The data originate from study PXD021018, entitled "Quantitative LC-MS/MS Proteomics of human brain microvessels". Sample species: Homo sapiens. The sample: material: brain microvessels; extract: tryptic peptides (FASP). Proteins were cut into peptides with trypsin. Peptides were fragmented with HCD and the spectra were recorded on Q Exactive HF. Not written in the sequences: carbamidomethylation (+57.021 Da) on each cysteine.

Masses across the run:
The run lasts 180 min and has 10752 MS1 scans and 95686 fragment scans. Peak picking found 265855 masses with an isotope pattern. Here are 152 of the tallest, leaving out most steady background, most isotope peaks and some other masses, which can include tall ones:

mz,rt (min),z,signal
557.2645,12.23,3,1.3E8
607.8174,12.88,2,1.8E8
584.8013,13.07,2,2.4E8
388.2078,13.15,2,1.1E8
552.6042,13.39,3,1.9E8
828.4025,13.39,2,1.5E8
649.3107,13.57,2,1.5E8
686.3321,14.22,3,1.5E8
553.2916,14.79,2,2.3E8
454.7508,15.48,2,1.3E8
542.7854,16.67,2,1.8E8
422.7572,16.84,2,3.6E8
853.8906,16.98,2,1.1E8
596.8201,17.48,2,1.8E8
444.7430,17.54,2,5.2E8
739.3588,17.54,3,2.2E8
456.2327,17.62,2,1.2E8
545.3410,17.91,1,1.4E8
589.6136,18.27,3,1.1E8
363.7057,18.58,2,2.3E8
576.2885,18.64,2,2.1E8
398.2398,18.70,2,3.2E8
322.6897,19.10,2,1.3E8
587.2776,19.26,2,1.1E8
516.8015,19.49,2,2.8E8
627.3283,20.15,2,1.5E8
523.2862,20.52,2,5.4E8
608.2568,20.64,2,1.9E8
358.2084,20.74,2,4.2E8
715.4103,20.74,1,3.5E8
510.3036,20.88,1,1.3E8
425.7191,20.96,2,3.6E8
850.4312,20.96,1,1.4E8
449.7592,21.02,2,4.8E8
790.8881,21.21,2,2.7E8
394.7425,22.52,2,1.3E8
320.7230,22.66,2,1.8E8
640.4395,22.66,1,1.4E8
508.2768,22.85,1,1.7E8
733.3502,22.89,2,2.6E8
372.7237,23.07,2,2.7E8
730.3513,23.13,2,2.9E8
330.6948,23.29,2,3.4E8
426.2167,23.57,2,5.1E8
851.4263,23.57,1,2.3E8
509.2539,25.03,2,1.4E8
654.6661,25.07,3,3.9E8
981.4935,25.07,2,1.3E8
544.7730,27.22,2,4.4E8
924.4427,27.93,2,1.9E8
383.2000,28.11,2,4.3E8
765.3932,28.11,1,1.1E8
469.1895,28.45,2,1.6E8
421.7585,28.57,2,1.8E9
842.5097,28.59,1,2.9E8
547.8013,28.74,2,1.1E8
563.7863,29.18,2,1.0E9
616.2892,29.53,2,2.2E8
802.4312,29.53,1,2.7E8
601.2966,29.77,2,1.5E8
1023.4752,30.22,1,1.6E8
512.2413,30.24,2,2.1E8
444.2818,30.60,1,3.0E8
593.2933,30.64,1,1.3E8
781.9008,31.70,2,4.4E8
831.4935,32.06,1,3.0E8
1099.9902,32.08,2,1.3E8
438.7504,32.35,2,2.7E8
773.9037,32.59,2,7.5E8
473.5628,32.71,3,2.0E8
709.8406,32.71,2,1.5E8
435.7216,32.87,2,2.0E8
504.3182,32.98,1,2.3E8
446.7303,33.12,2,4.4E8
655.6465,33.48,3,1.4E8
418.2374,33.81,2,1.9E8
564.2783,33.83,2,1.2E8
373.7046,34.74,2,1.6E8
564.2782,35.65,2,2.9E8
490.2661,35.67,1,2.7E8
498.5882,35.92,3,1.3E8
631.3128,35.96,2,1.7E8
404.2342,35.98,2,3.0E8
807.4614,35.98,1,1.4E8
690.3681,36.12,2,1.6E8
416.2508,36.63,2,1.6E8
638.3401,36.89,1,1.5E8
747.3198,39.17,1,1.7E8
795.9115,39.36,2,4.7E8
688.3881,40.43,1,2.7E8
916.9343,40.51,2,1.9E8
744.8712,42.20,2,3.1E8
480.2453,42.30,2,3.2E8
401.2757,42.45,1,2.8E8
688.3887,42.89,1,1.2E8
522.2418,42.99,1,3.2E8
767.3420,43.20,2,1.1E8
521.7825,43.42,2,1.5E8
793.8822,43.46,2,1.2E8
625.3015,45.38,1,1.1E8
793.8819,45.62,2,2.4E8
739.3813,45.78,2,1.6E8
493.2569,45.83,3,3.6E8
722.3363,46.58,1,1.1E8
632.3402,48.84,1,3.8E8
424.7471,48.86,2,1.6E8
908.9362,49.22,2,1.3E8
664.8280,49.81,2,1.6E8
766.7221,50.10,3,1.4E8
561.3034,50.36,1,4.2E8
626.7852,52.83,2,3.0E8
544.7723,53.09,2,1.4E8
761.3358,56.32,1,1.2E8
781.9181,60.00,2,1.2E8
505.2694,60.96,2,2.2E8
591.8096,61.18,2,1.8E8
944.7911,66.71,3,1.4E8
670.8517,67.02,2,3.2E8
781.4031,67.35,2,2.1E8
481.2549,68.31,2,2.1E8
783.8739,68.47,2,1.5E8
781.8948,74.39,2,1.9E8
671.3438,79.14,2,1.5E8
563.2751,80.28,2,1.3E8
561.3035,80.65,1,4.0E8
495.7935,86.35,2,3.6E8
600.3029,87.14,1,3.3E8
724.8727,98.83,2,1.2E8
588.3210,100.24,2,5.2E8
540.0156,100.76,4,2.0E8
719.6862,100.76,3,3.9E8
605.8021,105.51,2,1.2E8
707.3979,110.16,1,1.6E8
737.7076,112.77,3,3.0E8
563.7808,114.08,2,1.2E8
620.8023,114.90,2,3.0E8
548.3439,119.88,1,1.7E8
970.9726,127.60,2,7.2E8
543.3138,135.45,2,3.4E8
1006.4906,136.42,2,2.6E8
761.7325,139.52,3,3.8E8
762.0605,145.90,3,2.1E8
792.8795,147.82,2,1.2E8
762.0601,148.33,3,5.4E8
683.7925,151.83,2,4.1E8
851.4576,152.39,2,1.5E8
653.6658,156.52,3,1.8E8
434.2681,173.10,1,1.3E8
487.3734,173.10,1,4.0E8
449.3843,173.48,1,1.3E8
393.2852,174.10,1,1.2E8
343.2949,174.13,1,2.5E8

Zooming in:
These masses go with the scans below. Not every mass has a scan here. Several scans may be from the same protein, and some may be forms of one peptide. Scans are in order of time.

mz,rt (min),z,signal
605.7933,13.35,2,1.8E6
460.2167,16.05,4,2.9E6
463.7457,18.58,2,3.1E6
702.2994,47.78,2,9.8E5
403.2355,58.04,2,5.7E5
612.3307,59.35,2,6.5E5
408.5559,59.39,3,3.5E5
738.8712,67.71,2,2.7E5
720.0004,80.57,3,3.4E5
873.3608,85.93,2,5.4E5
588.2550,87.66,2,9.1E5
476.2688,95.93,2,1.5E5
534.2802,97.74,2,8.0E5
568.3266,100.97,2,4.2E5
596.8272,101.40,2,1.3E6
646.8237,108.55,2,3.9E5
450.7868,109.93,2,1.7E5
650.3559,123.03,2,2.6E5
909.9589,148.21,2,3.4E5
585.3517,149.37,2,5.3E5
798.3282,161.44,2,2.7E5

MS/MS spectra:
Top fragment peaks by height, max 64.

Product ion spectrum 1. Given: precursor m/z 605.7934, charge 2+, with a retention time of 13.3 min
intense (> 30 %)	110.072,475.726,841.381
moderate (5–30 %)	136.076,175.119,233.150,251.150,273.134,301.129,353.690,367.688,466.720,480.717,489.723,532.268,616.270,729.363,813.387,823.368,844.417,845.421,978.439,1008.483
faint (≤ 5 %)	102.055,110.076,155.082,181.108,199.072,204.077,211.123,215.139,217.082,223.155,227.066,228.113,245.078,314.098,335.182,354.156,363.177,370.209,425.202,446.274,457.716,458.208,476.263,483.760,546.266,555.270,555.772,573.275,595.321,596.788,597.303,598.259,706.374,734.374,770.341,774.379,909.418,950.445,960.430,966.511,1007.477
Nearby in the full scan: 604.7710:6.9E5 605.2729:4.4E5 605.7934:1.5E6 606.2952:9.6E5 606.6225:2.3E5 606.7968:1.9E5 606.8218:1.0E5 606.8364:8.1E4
Marked peaks: 233.15 = y2 +LT, 370.21 = y3 +H, 595.32 = y6 +PGA, 966.51 = y9 +SQR, 483.76 = y9²⁺, 245.08 = b2 +ED, 616.27 = b5 +SQR, 770.34 = b7 +PG, 841.38 = b8 +A, 978.44 = b9 +H, 489.72 = b9²⁺, 546.27 = b10²⁺ +L, 215.14 = y2-H2O, 532.27 = y10-H2O²⁺, 227.07 = b2-H2O, 314.10 = b3-H2O, 598.26 = b5-H2O, 823.37 = b8-H2O, 960.43 = b9-H2O, 480.72 = b9-H2O²⁺, 102.06 = a1, 217.08 = a2, 813.39 = a8, 950.45 = a9, 596.79 = prec-H2O²⁺, 155.08 = internal-PG, 223.16 = internal-HL-CO, 251.15 = internal-HL, 363.18 = internal-PGAH, 476.26 = internal-PGAHL, 110.07 = imm H
Suggested sequence: EDSQRPGAHLT
How sure: 0.99
Source protein: Heterogeneous nuclear ribonucleoprotein A1 (HNRNPA1, P09651) (or a close relative)

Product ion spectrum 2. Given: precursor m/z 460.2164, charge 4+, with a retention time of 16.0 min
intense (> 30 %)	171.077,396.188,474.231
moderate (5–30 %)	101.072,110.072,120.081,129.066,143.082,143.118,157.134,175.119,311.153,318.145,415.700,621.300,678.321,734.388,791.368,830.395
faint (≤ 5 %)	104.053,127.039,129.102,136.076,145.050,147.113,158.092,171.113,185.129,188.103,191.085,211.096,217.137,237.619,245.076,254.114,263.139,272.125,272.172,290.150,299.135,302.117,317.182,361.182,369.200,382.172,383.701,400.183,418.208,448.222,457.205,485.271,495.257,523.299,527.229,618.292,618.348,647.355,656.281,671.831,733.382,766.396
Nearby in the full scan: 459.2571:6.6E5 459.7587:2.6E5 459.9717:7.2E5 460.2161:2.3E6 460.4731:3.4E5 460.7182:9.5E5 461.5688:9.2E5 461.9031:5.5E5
Marked peaks: 175.12 = y1 +R, 361.18 = y3 +GE, 474.23 = y4 +P[Oxidation], 237.62 = y4²⁺, 158.09 = y1-NH3, 457.21 = y4-NH3, 272.13 = a3, 101.07 = imm Q
Suggested sequence: GEP[Oxidation]GPRGQDGNP[Oxidation]GLP[Oxidation]GER
How sure: 0.35
Source protein: Collagen alpha-1(VII) chain (COL7A1, Q02388), if the peptide is right

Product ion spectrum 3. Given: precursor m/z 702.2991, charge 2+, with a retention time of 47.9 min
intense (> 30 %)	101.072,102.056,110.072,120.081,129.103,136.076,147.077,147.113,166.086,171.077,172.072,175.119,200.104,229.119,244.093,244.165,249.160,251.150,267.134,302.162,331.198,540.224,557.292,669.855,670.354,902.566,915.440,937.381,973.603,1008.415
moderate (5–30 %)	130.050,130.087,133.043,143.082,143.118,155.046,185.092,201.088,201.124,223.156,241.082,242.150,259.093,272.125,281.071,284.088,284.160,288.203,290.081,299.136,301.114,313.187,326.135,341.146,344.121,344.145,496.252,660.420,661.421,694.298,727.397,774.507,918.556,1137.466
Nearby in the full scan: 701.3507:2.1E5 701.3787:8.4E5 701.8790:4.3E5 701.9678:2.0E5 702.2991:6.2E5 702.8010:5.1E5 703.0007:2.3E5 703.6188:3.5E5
Marked peaks: 166.09 = y1 +F, 267.13 = y2 +T, 251.15 = b2 +HL, 540.22 = b4 +CE, 694.30 = b6 +PG, 937.38 = b9 +ADG, 1008.42 = b10 +A, 1137.47 = b11 +E, 223.16 = a2, 244.09 = internal-GAD, 301.11 = internal-GADG, 341.15 = internal-PGAD, 102.06 = imm E, 110.07 = imm H, 120.08 = imm F, 133.04 = imm C(cam)
Suggested sequence: HLCEPGADGAETF
How sure: 0.99
Source protein: Chromodomain-helicase-DNA-binding protein 4 (CHD4, Q14839) (or a close relative)

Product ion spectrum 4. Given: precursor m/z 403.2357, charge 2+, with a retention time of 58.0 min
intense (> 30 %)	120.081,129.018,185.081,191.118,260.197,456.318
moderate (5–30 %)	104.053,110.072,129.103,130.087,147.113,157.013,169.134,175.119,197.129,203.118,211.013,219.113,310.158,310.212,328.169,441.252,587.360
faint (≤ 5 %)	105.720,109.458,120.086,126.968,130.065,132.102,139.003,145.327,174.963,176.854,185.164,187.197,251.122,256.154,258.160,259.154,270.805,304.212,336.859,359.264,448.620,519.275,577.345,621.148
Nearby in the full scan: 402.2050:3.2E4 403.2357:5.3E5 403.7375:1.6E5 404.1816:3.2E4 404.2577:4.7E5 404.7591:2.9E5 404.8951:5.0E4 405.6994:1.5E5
Marked peaks: 147.11 = y1 +K, 260.20 = y2 +L, 359.26 = y3 +V, 456.32 = y4 +P, 587.36 = y5 +M, 219.11 = b2 +AF, 129.10 = y1-H2O, 130.09 = y1-NH3, 191.12 = a2, 169.13 = internal-PV-CO, 197.13 = internal-PV, 310.21 = internal-PVL, 328.17 = internal-MPV, 441.25 = internal-MPVL, 104.05 = imm M, 120.08 = imm F
Suggested sequence: AFMPVLK
How sure: 0.98
Source protein: Protein transport protein Sec31A (SEC31A, O94979)

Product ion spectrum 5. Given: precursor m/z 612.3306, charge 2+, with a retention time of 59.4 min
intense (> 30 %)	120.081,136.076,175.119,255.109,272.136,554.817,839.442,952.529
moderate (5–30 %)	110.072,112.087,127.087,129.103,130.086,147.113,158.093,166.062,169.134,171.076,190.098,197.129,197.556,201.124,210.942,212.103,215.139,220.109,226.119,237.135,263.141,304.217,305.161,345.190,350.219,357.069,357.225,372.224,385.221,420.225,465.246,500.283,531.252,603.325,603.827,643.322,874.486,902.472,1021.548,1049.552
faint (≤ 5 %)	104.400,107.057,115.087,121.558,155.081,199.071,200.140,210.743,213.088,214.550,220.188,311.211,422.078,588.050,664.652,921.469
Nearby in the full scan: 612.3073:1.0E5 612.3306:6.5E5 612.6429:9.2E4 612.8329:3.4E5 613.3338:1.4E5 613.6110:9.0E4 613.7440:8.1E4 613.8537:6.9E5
Marked peaks: 175.12 = y1 +R, 643.32 = y5, 839.44 = y7 +PV, 420.23 = y7²⁺, 952.53 = y8 +I, 554.82 = y9²⁺ +R, 272.14 = b2 +DR, 385.22 = b3 +I, 902.47 = b8, 1049.55 = b9 +F, 158.09 = y1-NH3, 305.16 = y2-NH3, 255.11 = b2-NH3, 465.25 = b4-NH3, 357.23 = a3, 874.49 = a8, 1021.55 = a9, 603.33 = prec-H2O²⁺, 169.13 = internal-PV-CO, 197.13 = internal-PV, 263.14 = internal-VY, 112.09 = imm R-NH3, 120.08 = imm F, 136.08 = imm Y
Suggested sequence: DRIPVYSAFR
How sure: 0.99
Source protein: Endonuclease domain-containing 1 protein (ENDOD1, O94919)

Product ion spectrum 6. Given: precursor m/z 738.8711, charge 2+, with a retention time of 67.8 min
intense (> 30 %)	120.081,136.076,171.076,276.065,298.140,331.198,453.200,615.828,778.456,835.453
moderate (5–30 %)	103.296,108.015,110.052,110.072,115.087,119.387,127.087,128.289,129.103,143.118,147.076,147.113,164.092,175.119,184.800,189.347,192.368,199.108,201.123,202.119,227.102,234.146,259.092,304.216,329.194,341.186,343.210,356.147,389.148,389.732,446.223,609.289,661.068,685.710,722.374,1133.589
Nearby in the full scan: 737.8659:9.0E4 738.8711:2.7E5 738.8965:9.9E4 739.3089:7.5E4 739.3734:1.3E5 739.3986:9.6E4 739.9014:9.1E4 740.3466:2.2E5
Marked peaks: 147.11 = y1 +K, 234.15 = y2 +S, 331.20 = y3 +P, 446.22 = y4 +D, 609.29 = y5 +Y, 722.37 = y6 +L, 835.45 = y7 +I, 129.10 = y1-H2O, 136.08 = imm Y
Suggested sequence: GGENGNIILYDPSK
How sure: 0.99
Source protein: Protein transport protein Sec31A (SEC31A, O94979)

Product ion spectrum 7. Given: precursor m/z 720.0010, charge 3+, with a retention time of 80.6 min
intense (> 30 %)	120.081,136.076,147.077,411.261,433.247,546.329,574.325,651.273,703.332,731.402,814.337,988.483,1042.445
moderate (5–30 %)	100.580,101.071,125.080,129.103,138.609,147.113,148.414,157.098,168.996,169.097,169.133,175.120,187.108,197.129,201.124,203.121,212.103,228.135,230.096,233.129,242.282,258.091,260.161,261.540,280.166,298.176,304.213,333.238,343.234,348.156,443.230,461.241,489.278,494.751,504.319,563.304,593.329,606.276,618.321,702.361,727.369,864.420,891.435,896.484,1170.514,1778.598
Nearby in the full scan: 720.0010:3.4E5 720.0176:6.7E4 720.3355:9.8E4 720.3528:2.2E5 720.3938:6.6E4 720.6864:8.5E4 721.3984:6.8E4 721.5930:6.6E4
Marked peaks: 175.12 = y1 +R, 489.28 = y4 +TVN, 618.32 = y5 +E, 731.40 = y6 +L, 891.44 = y7 +C, 988.48 = y8 +P, 494.75 = y8²⁺, 651.27 = b5, 814.34 = b6 +Y, 1042.45 = b8 +LD, 1170.51 = b9 +Q, 101.07 = imm Q, 136.08 = imm Y
Suggested sequence: YRTDDYLDQPCLETVNR
How sure: 0.99
Source protein: Rab GDP dissociation inhibitor alpha (GDI1, P31150)

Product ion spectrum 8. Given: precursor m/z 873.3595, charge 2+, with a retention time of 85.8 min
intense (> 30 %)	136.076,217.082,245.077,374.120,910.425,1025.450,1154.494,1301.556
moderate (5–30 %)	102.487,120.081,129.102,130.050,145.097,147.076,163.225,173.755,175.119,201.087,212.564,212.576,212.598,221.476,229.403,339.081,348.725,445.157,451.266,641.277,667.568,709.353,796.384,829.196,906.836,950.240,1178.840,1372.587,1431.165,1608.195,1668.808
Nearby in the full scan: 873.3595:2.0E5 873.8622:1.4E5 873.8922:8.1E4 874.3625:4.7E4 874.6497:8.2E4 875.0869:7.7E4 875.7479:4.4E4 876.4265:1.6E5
Marked peaks: 175.12 = y1 +R, 451.27 = y3 +YI, 709.35 = y5 +EE, 796.38 = y6 +S, 910.43 = y7 +N, 1025.45 = y8 +D, 1154.49 = y9 +E, 1301.56 = y10 +F, 245.08 = b2 +DE, 374.12 = b3 +E, 445.16 = b4 +A, 217.08 = a2, 201.09 = internal-EA, 120.08 = imm F, 136.08 = imm Y
Suggested sequence: DEEAFEDNSEEYIR
How sure: 0.99
Source protein: Exportin-2 (CSE1L, P55060)

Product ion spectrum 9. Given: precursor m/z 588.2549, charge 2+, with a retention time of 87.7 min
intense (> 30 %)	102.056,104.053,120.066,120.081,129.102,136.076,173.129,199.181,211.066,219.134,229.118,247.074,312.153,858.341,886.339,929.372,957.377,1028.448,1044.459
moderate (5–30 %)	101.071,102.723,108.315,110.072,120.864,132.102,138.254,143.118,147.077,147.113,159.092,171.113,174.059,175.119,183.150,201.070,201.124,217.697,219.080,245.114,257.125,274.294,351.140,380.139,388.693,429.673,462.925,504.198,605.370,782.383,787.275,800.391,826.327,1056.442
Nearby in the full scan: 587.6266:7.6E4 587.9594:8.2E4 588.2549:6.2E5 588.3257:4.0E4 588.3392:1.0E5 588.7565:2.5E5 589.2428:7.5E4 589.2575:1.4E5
Marked peaks: 120.07 = y1 +T, 219.13 = y2 +V, 1044.46 = y9, 247.07 = b2 +MD, 886.34 = b7, 957.38 = b8 +A, 1056.44 = b9 +V, 102.06 = y1-H2O, 201.12 = y2-H2O, 219.08 = a2, 858.34 = a7, 1028.45 = a9, 143.12 = internal-AV-CO, 171.11 = internal-AV, 101.07 = imm Q, 104.05 = imm M, 120.08 = imm F, 136.08 = imm Y
Suggested sequence: MDYNSFQAVT
How sure: 0.98
Source protein: Adhesion G protein-coupled receptor F5 (ADGRF5, Q8IZF2)

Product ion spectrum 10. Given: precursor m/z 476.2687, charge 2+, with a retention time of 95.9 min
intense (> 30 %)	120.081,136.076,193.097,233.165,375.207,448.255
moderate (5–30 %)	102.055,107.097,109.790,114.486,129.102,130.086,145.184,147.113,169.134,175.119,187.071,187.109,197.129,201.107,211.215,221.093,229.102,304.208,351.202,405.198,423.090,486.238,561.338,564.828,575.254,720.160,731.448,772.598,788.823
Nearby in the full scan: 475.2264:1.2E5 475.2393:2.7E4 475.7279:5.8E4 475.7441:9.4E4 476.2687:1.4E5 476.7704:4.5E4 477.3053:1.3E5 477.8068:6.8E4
Marked peaks: 147.11 = y1 +K, 351.20 = y3 +GF, 448.26 = y4 +P, 561.34 = y5 +L, 731.45 = y7 +GI, 221.09 = b2 +GY, 129.10 = y1-H2O, 130.09 = y1-NH3, 193.10 = a2, 120.08 = imm F, 136.08 = imm Y
Suggested sequence: GYGILPGFK
How sure: 0.98
Source protein: Adhesion G protein-coupled receptor F5 (ADGRF5, Q8IZF2)

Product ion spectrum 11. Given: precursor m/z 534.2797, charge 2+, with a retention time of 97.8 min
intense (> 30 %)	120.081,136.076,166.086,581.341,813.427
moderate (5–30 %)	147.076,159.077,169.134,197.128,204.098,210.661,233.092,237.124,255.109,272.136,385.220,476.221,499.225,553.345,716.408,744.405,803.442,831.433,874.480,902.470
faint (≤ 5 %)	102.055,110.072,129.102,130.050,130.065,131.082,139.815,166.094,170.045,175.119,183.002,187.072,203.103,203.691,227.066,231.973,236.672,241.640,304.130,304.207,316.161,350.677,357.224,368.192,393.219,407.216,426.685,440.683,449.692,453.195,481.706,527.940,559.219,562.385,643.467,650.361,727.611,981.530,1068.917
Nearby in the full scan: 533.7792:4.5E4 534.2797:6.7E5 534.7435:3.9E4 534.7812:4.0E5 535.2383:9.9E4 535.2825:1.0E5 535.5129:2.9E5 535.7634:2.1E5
Against scan 5, the neutral mass is about 156.10 Da lighter. Shared peaks include that scan's b2, b3 and b8.
Marked peaks: 166.09 = y1 +F, 237.12 = y2 +A, 272.14 = b2 +DR, 385.22 = b3 +I, 241.64 = b4²⁺ +P, 581.34 = b5 +V, 744.41 = b6 +Y, 831.43 = b7 +S, 902.47 = b8 +A, 255.11 = b2-NH3, 368.19 = b3-NH3, 813.43 = b7-H2O, 407.22 = b7-H2O²⁺, 357.22 = a3, 553.35 = a5, 716.41 = a6, 803.44 = a7, 874.48 = a8, 131.08 = internal-SA-CO, 159.08 = internal-SA, 169.13 = internal-PV-CO, 197.13 = internal-PV, 120.08 = imm F, 136.08 = imm Y
Suggested sequence: DRIPVYSAF
How sure: 0.99
Source protein: Endonuclease domain-containing 1 protein (ENDOD1, O94919)

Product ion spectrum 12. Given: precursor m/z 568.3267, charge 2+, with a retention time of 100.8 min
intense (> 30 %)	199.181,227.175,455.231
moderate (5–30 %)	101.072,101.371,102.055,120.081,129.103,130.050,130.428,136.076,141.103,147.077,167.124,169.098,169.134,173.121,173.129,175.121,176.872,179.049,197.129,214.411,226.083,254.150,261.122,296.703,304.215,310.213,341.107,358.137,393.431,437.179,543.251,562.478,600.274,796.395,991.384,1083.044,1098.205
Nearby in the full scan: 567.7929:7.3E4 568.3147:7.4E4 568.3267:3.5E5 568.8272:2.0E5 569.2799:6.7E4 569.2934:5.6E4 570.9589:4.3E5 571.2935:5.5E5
Marked peaks: 147.08 = y1 +Q, 261.12 = y2 +N, 543.25 = y6, 600.27 = y7 +G, 796.40 = y9 +PV, 227.18 = b2 +LI, 130.05 = y1-NH3, 358.14 = y4-NH3, 199.18 = a2, 141.10 = internal-PA-CO, 169.10 = internal-PA, 169.13 = internal-PV-CO, 197.13 = internal-PV, 254.15 = internal-PVG, 310.21 = internal-LPV, 101.07 = imm Q
Suggested sequence: LILPVGPAGGNQ
How sure: 0.99
Source protein: Protein-L-isoaspartate(D-aspartate) O-methyltransferase (PCMT1, P22061)

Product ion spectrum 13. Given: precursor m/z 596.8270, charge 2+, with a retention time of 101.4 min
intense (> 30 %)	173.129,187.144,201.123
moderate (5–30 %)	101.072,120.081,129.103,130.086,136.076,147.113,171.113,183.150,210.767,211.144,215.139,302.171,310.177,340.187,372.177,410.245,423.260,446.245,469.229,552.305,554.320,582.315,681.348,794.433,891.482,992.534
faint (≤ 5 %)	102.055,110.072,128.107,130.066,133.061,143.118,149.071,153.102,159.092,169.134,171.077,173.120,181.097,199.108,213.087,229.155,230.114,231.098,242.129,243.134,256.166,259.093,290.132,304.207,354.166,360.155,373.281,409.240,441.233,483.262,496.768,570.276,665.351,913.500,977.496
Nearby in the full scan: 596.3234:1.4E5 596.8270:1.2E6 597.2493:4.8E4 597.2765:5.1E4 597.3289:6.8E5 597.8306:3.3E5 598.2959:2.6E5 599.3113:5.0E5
Marked peaks: 147.11 = y1 +K, 310.18 = y2 +Y, 423.26 = y3 +L, 552.31 = y4 +E, 681.35 = y5 +E, 794.43 = y6 +L, 891.48 = y7 +P, 446.25 = y7²⁺, 992.53 = y8 +T, 496.77 = y8²⁺, 201.12 = b2 +SI, 302.17 = b3 +T, 129.10 = y1-H2O, 130.09 = y1-NH3, 173.13 = a2, 171.11 = internal-TP-CO, 181.10 = internal-TP-H2O, 183.15 = internal-PL-CO, 187.14 = internal-IT-CO, 199.11 = internal-TP, 211.14 = internal-PL, 215.14 = internal-IT, 231.10 = internal-EE-CO, 243.13 = internal-LE, 259.09 = internal-EE, 340.19 = internal-PLE, 354.17 = internal-LEE-H2O, 372.18 = internal-LEE, 441.23 = internal-TPLE, 469.23 = internal-PLEE, 582.32 = internal-PLEEL, 102.06 = imm E, 136.08 = imm Y
Suggested sequence: SITPLEELYK
How sure: 0.99
Source protein: Rab GDP dissociation inhibitor alpha (GDI1, P31150)

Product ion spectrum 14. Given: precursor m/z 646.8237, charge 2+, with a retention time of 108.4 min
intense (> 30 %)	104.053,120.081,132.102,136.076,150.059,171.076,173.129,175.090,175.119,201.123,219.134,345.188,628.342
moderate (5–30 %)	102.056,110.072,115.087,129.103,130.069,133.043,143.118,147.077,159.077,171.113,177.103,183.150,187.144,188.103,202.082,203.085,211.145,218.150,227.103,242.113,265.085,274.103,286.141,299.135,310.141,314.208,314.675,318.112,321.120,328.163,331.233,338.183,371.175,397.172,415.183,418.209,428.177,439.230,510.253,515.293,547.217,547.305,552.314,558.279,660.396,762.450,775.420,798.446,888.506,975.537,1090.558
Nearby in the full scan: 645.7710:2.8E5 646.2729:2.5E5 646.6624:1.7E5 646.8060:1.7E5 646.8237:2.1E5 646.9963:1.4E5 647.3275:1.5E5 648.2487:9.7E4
Marked peaks: 218.15 = y2 +AK, 331.23 = y3 +L, 547.31 = y5 +SE, 660.40 = y6 +L, 775.42 = y7 +D, 888.51 = y8 +L, 975.54 = y9 +S, 1090.56 = y10 +D, 203.09 = b2 +MA, 318.11 = b3 +D, 129.10 = y1-H2O, 201.12 = y2-NH3, 314.21 = y3-NH3, 175.09 = a2, 274.10 = internal-ADS, 102.06 = imm E, 104.05 = imm M
Suggested sequence: MADSLDLSELAK
How sure: 0.99
Source protein: ARF GTPase-activating protein GIT1 (GIT1, Q9Y2X7)

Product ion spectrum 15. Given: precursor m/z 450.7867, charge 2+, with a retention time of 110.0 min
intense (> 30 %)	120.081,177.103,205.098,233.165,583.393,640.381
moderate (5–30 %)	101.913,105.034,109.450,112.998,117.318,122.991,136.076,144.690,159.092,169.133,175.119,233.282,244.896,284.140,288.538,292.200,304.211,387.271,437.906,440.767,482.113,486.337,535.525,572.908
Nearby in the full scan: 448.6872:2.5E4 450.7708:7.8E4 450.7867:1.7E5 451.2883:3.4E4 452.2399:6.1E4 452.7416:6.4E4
Marked peaks: 175.12 = y1 +R, 387.27 = y3 +LV, 486.34 = y4 +V, 583.39 = y5 +P, 292.20 = y5²⁺, 205.10 = b2 +GF, 177.10 = a2, 120.08 = imm F
Suggested sequence: GFLPVLVR
How sure: 0.99
Source protein: E3 ubiquitin-protein ligase HUWE1 (HUWE1, Q7Z6Z7)

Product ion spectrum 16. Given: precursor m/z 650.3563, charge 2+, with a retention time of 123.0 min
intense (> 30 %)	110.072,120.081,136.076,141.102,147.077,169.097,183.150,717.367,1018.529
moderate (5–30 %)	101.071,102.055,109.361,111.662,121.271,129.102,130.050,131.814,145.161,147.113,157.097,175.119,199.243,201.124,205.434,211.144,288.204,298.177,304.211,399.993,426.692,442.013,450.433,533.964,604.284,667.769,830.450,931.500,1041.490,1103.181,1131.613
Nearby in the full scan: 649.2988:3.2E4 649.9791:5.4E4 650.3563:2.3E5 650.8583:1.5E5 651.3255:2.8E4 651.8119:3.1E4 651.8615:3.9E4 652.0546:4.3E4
Marked peaks: 175.12 = y1 +R, 604.28 = y4 +NWE, 717.37 = y5 +I, 830.45 = y6 +I, 931.50 = y7 +T, 1018.53 = y8 +S, 1131.61 = y9 +L, 169.10 = b2 +AP, 141.10 = a2, 298.18 = internal-PLS, 102.06 = imm E
Suggested sequence: APLSTIINWER
How sure: 0.99
Source protein: Chromodomain-helicase-DNA-binding protein 4 (CHD4, Q14839) (or a close relative)

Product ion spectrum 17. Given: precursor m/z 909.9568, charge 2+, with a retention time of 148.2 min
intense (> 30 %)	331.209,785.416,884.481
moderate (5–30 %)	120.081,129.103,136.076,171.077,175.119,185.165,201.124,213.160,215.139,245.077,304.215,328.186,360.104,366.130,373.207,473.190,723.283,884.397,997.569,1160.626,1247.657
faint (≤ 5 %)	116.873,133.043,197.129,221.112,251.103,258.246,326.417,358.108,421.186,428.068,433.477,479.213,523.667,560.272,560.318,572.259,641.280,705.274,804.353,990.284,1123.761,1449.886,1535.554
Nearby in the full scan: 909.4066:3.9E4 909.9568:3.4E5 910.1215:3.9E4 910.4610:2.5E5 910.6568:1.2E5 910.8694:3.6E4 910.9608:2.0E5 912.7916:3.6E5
Marked peaks: 175.12 = y1 +R, 331.21 = y3 +GV, 785.42 = y7, 884.48 = y8 +V, 997.57 = y9 +L, 1160.63 = y10 +Y, 1247.66 = y11 +S, 213.16 = b2 +VL, 328.19 = b3 +D, 572.26 = b5 +ED, 641.28 = b6-H2O, 185.17 = a2, 197.13 = internal-VP, 245.08 = internal-DE, 251.10 = internal-SY, 360.10 = internal-DED, 366.13 = internal-DSY, 473.19 = internal-LDED, 479.21 = internal-DSYL, 136.08 = imm Y
Suggested sequence: VLDEDSYLVPELDGVR
How sure: 0.99
Source protein: Vacuolar protein sorting-associated protein 16 homolog (VPS16, Q9H269)

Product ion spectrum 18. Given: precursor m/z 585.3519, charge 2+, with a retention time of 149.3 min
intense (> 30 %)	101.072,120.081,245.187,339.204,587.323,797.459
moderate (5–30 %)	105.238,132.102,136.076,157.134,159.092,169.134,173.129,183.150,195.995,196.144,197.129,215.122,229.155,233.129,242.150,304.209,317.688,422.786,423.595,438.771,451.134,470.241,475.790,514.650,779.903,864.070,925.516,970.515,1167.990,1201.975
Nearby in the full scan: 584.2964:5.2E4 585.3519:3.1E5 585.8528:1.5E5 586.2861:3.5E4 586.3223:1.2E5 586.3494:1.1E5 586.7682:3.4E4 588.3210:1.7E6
Marked peaks: 132.10 = y1 +L, 245.19 = y2 +I, 587.32 = b5, 797.46 = b7 +PI, 925.52 = b8 +Q, 339.20 = b3-H2O, 470.24 = internal-MPIQ, 101.07 = imm Q
Suggested sequence: KIDVMPIQIL
How sure: 0.75
Source protein: Adhesion G protein-coupled receptor F5 (ADGRF5, Q8IZF2), if the peptide is right

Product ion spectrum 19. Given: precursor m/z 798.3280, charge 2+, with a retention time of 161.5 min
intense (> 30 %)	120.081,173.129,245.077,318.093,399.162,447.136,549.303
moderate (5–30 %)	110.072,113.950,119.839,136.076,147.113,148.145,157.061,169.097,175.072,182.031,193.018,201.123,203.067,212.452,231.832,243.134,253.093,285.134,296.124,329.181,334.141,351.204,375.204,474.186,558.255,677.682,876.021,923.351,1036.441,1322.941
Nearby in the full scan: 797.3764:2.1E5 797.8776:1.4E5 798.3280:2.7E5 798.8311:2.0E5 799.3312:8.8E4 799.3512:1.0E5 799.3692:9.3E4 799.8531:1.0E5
Marked peaks: 399.16 = y3 +HDQ, 923.35 = y7, 1036.44 = y8 +L, 203.07 = b2 +SD, 318.09 = b3 +D, 447.14 = b4 +E, 245.08 = y2-NH3, 175.07 = a2, 243.13 = internal-EL, 253.09 = internal-HD, 285.13 = internal-FH, 110.07 = imm H, 120.08 = imm F
Suggested sequence: SDDELLDDFFHDQ
How sure: 0.99
Source protein: E3 ubiquitin-protein ligase HUWE1 (HUWE1, Q7Z6Z7)

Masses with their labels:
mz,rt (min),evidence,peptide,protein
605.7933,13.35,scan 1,EDSQRPGAHLT,HNRNPA1 (or a close relative)
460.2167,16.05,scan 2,GEP[Oxidation]GPRGQDGNP[Oxidation]GLP[Oxidation]GER (only a guess),"COL7A1, if the peptide is right"
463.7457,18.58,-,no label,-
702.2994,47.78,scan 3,HLCEPGADGAETF,CHD4 (or a close relative)
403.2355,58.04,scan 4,AFMPVLK,SEC31A
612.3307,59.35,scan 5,DRIPVYSAFR,ENDOD1
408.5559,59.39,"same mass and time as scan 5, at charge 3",DRIPVYSAFR,ENDOD1
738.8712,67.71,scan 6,GGENGNIILYDPSK,SEC31A
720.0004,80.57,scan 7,YRTDDYLDQPCLETVNR,GDI1
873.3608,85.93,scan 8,DEEAFEDNSEEYIR,CSE1L
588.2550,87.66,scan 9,MDYNSFQAVT,ADGRF5
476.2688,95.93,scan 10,GYGILPGFK,ADGRF5
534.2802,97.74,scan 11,DRIPVYSAF,ENDOD1
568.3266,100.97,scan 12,LILPVGPAGGNQ,PCMT1
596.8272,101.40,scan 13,SITPLEELYK,GDI1
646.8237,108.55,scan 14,MADSLDLSELAK,GIT1
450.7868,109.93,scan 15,GFLPVLVR,HUWE1
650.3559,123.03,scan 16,APLSTIINWER,CHD4 (or a close relative)
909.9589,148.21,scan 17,VLDEDSYLVPELDGVR,VPS16
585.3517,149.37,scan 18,KIDVMPIQIL (uncertain),"ADGRF5, if the peptide is right"
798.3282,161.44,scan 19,SDDELLDDFFHDQ,HUWE1

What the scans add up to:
- Scans 3 and 16: 2 peptides of Chromodomain-helicase-DNA-binding protein 4 (CHD4, Q14839). These scans cover residues 782-792 and 1466-1478 of its 1912 residues. Each could also come from a close relative.
- Scans 4 and 6: 2 peptides of Protein transport protein Sec31A (SEC31A, O94979). These scans cover residues 92-105 and 1203-1209 of its 1220 residues.
- Scans 5 and 11: 2 peptides of Endonuclease domain-containing 1 protein (ENDOD1, O94919). These scans cover residues 73-82 of its 500 residues.
- Scans 7 and 13: 2 peptides of Rab GDP dissociation inhibitor alpha (GDI1, P31150). These scans cover residues 45-54 and 192-208 of its 447 residues.
- Scans 9 and 10: 2 peptides of Adhesion G protein-coupled receptor F5 (ADGRF5, Q8IZF2). These scans cover residues 208-216 and 261-270 of its 1346 residues. Scan 18 may belong here too.
- Scans 15 and 19: 2 peptides of E3 ubiquitin-protein ligase HUWE1 (HUWE1, Q7Z6Z7). These scans cover residues 357-364 and 2619-2631 of its 4374 residues.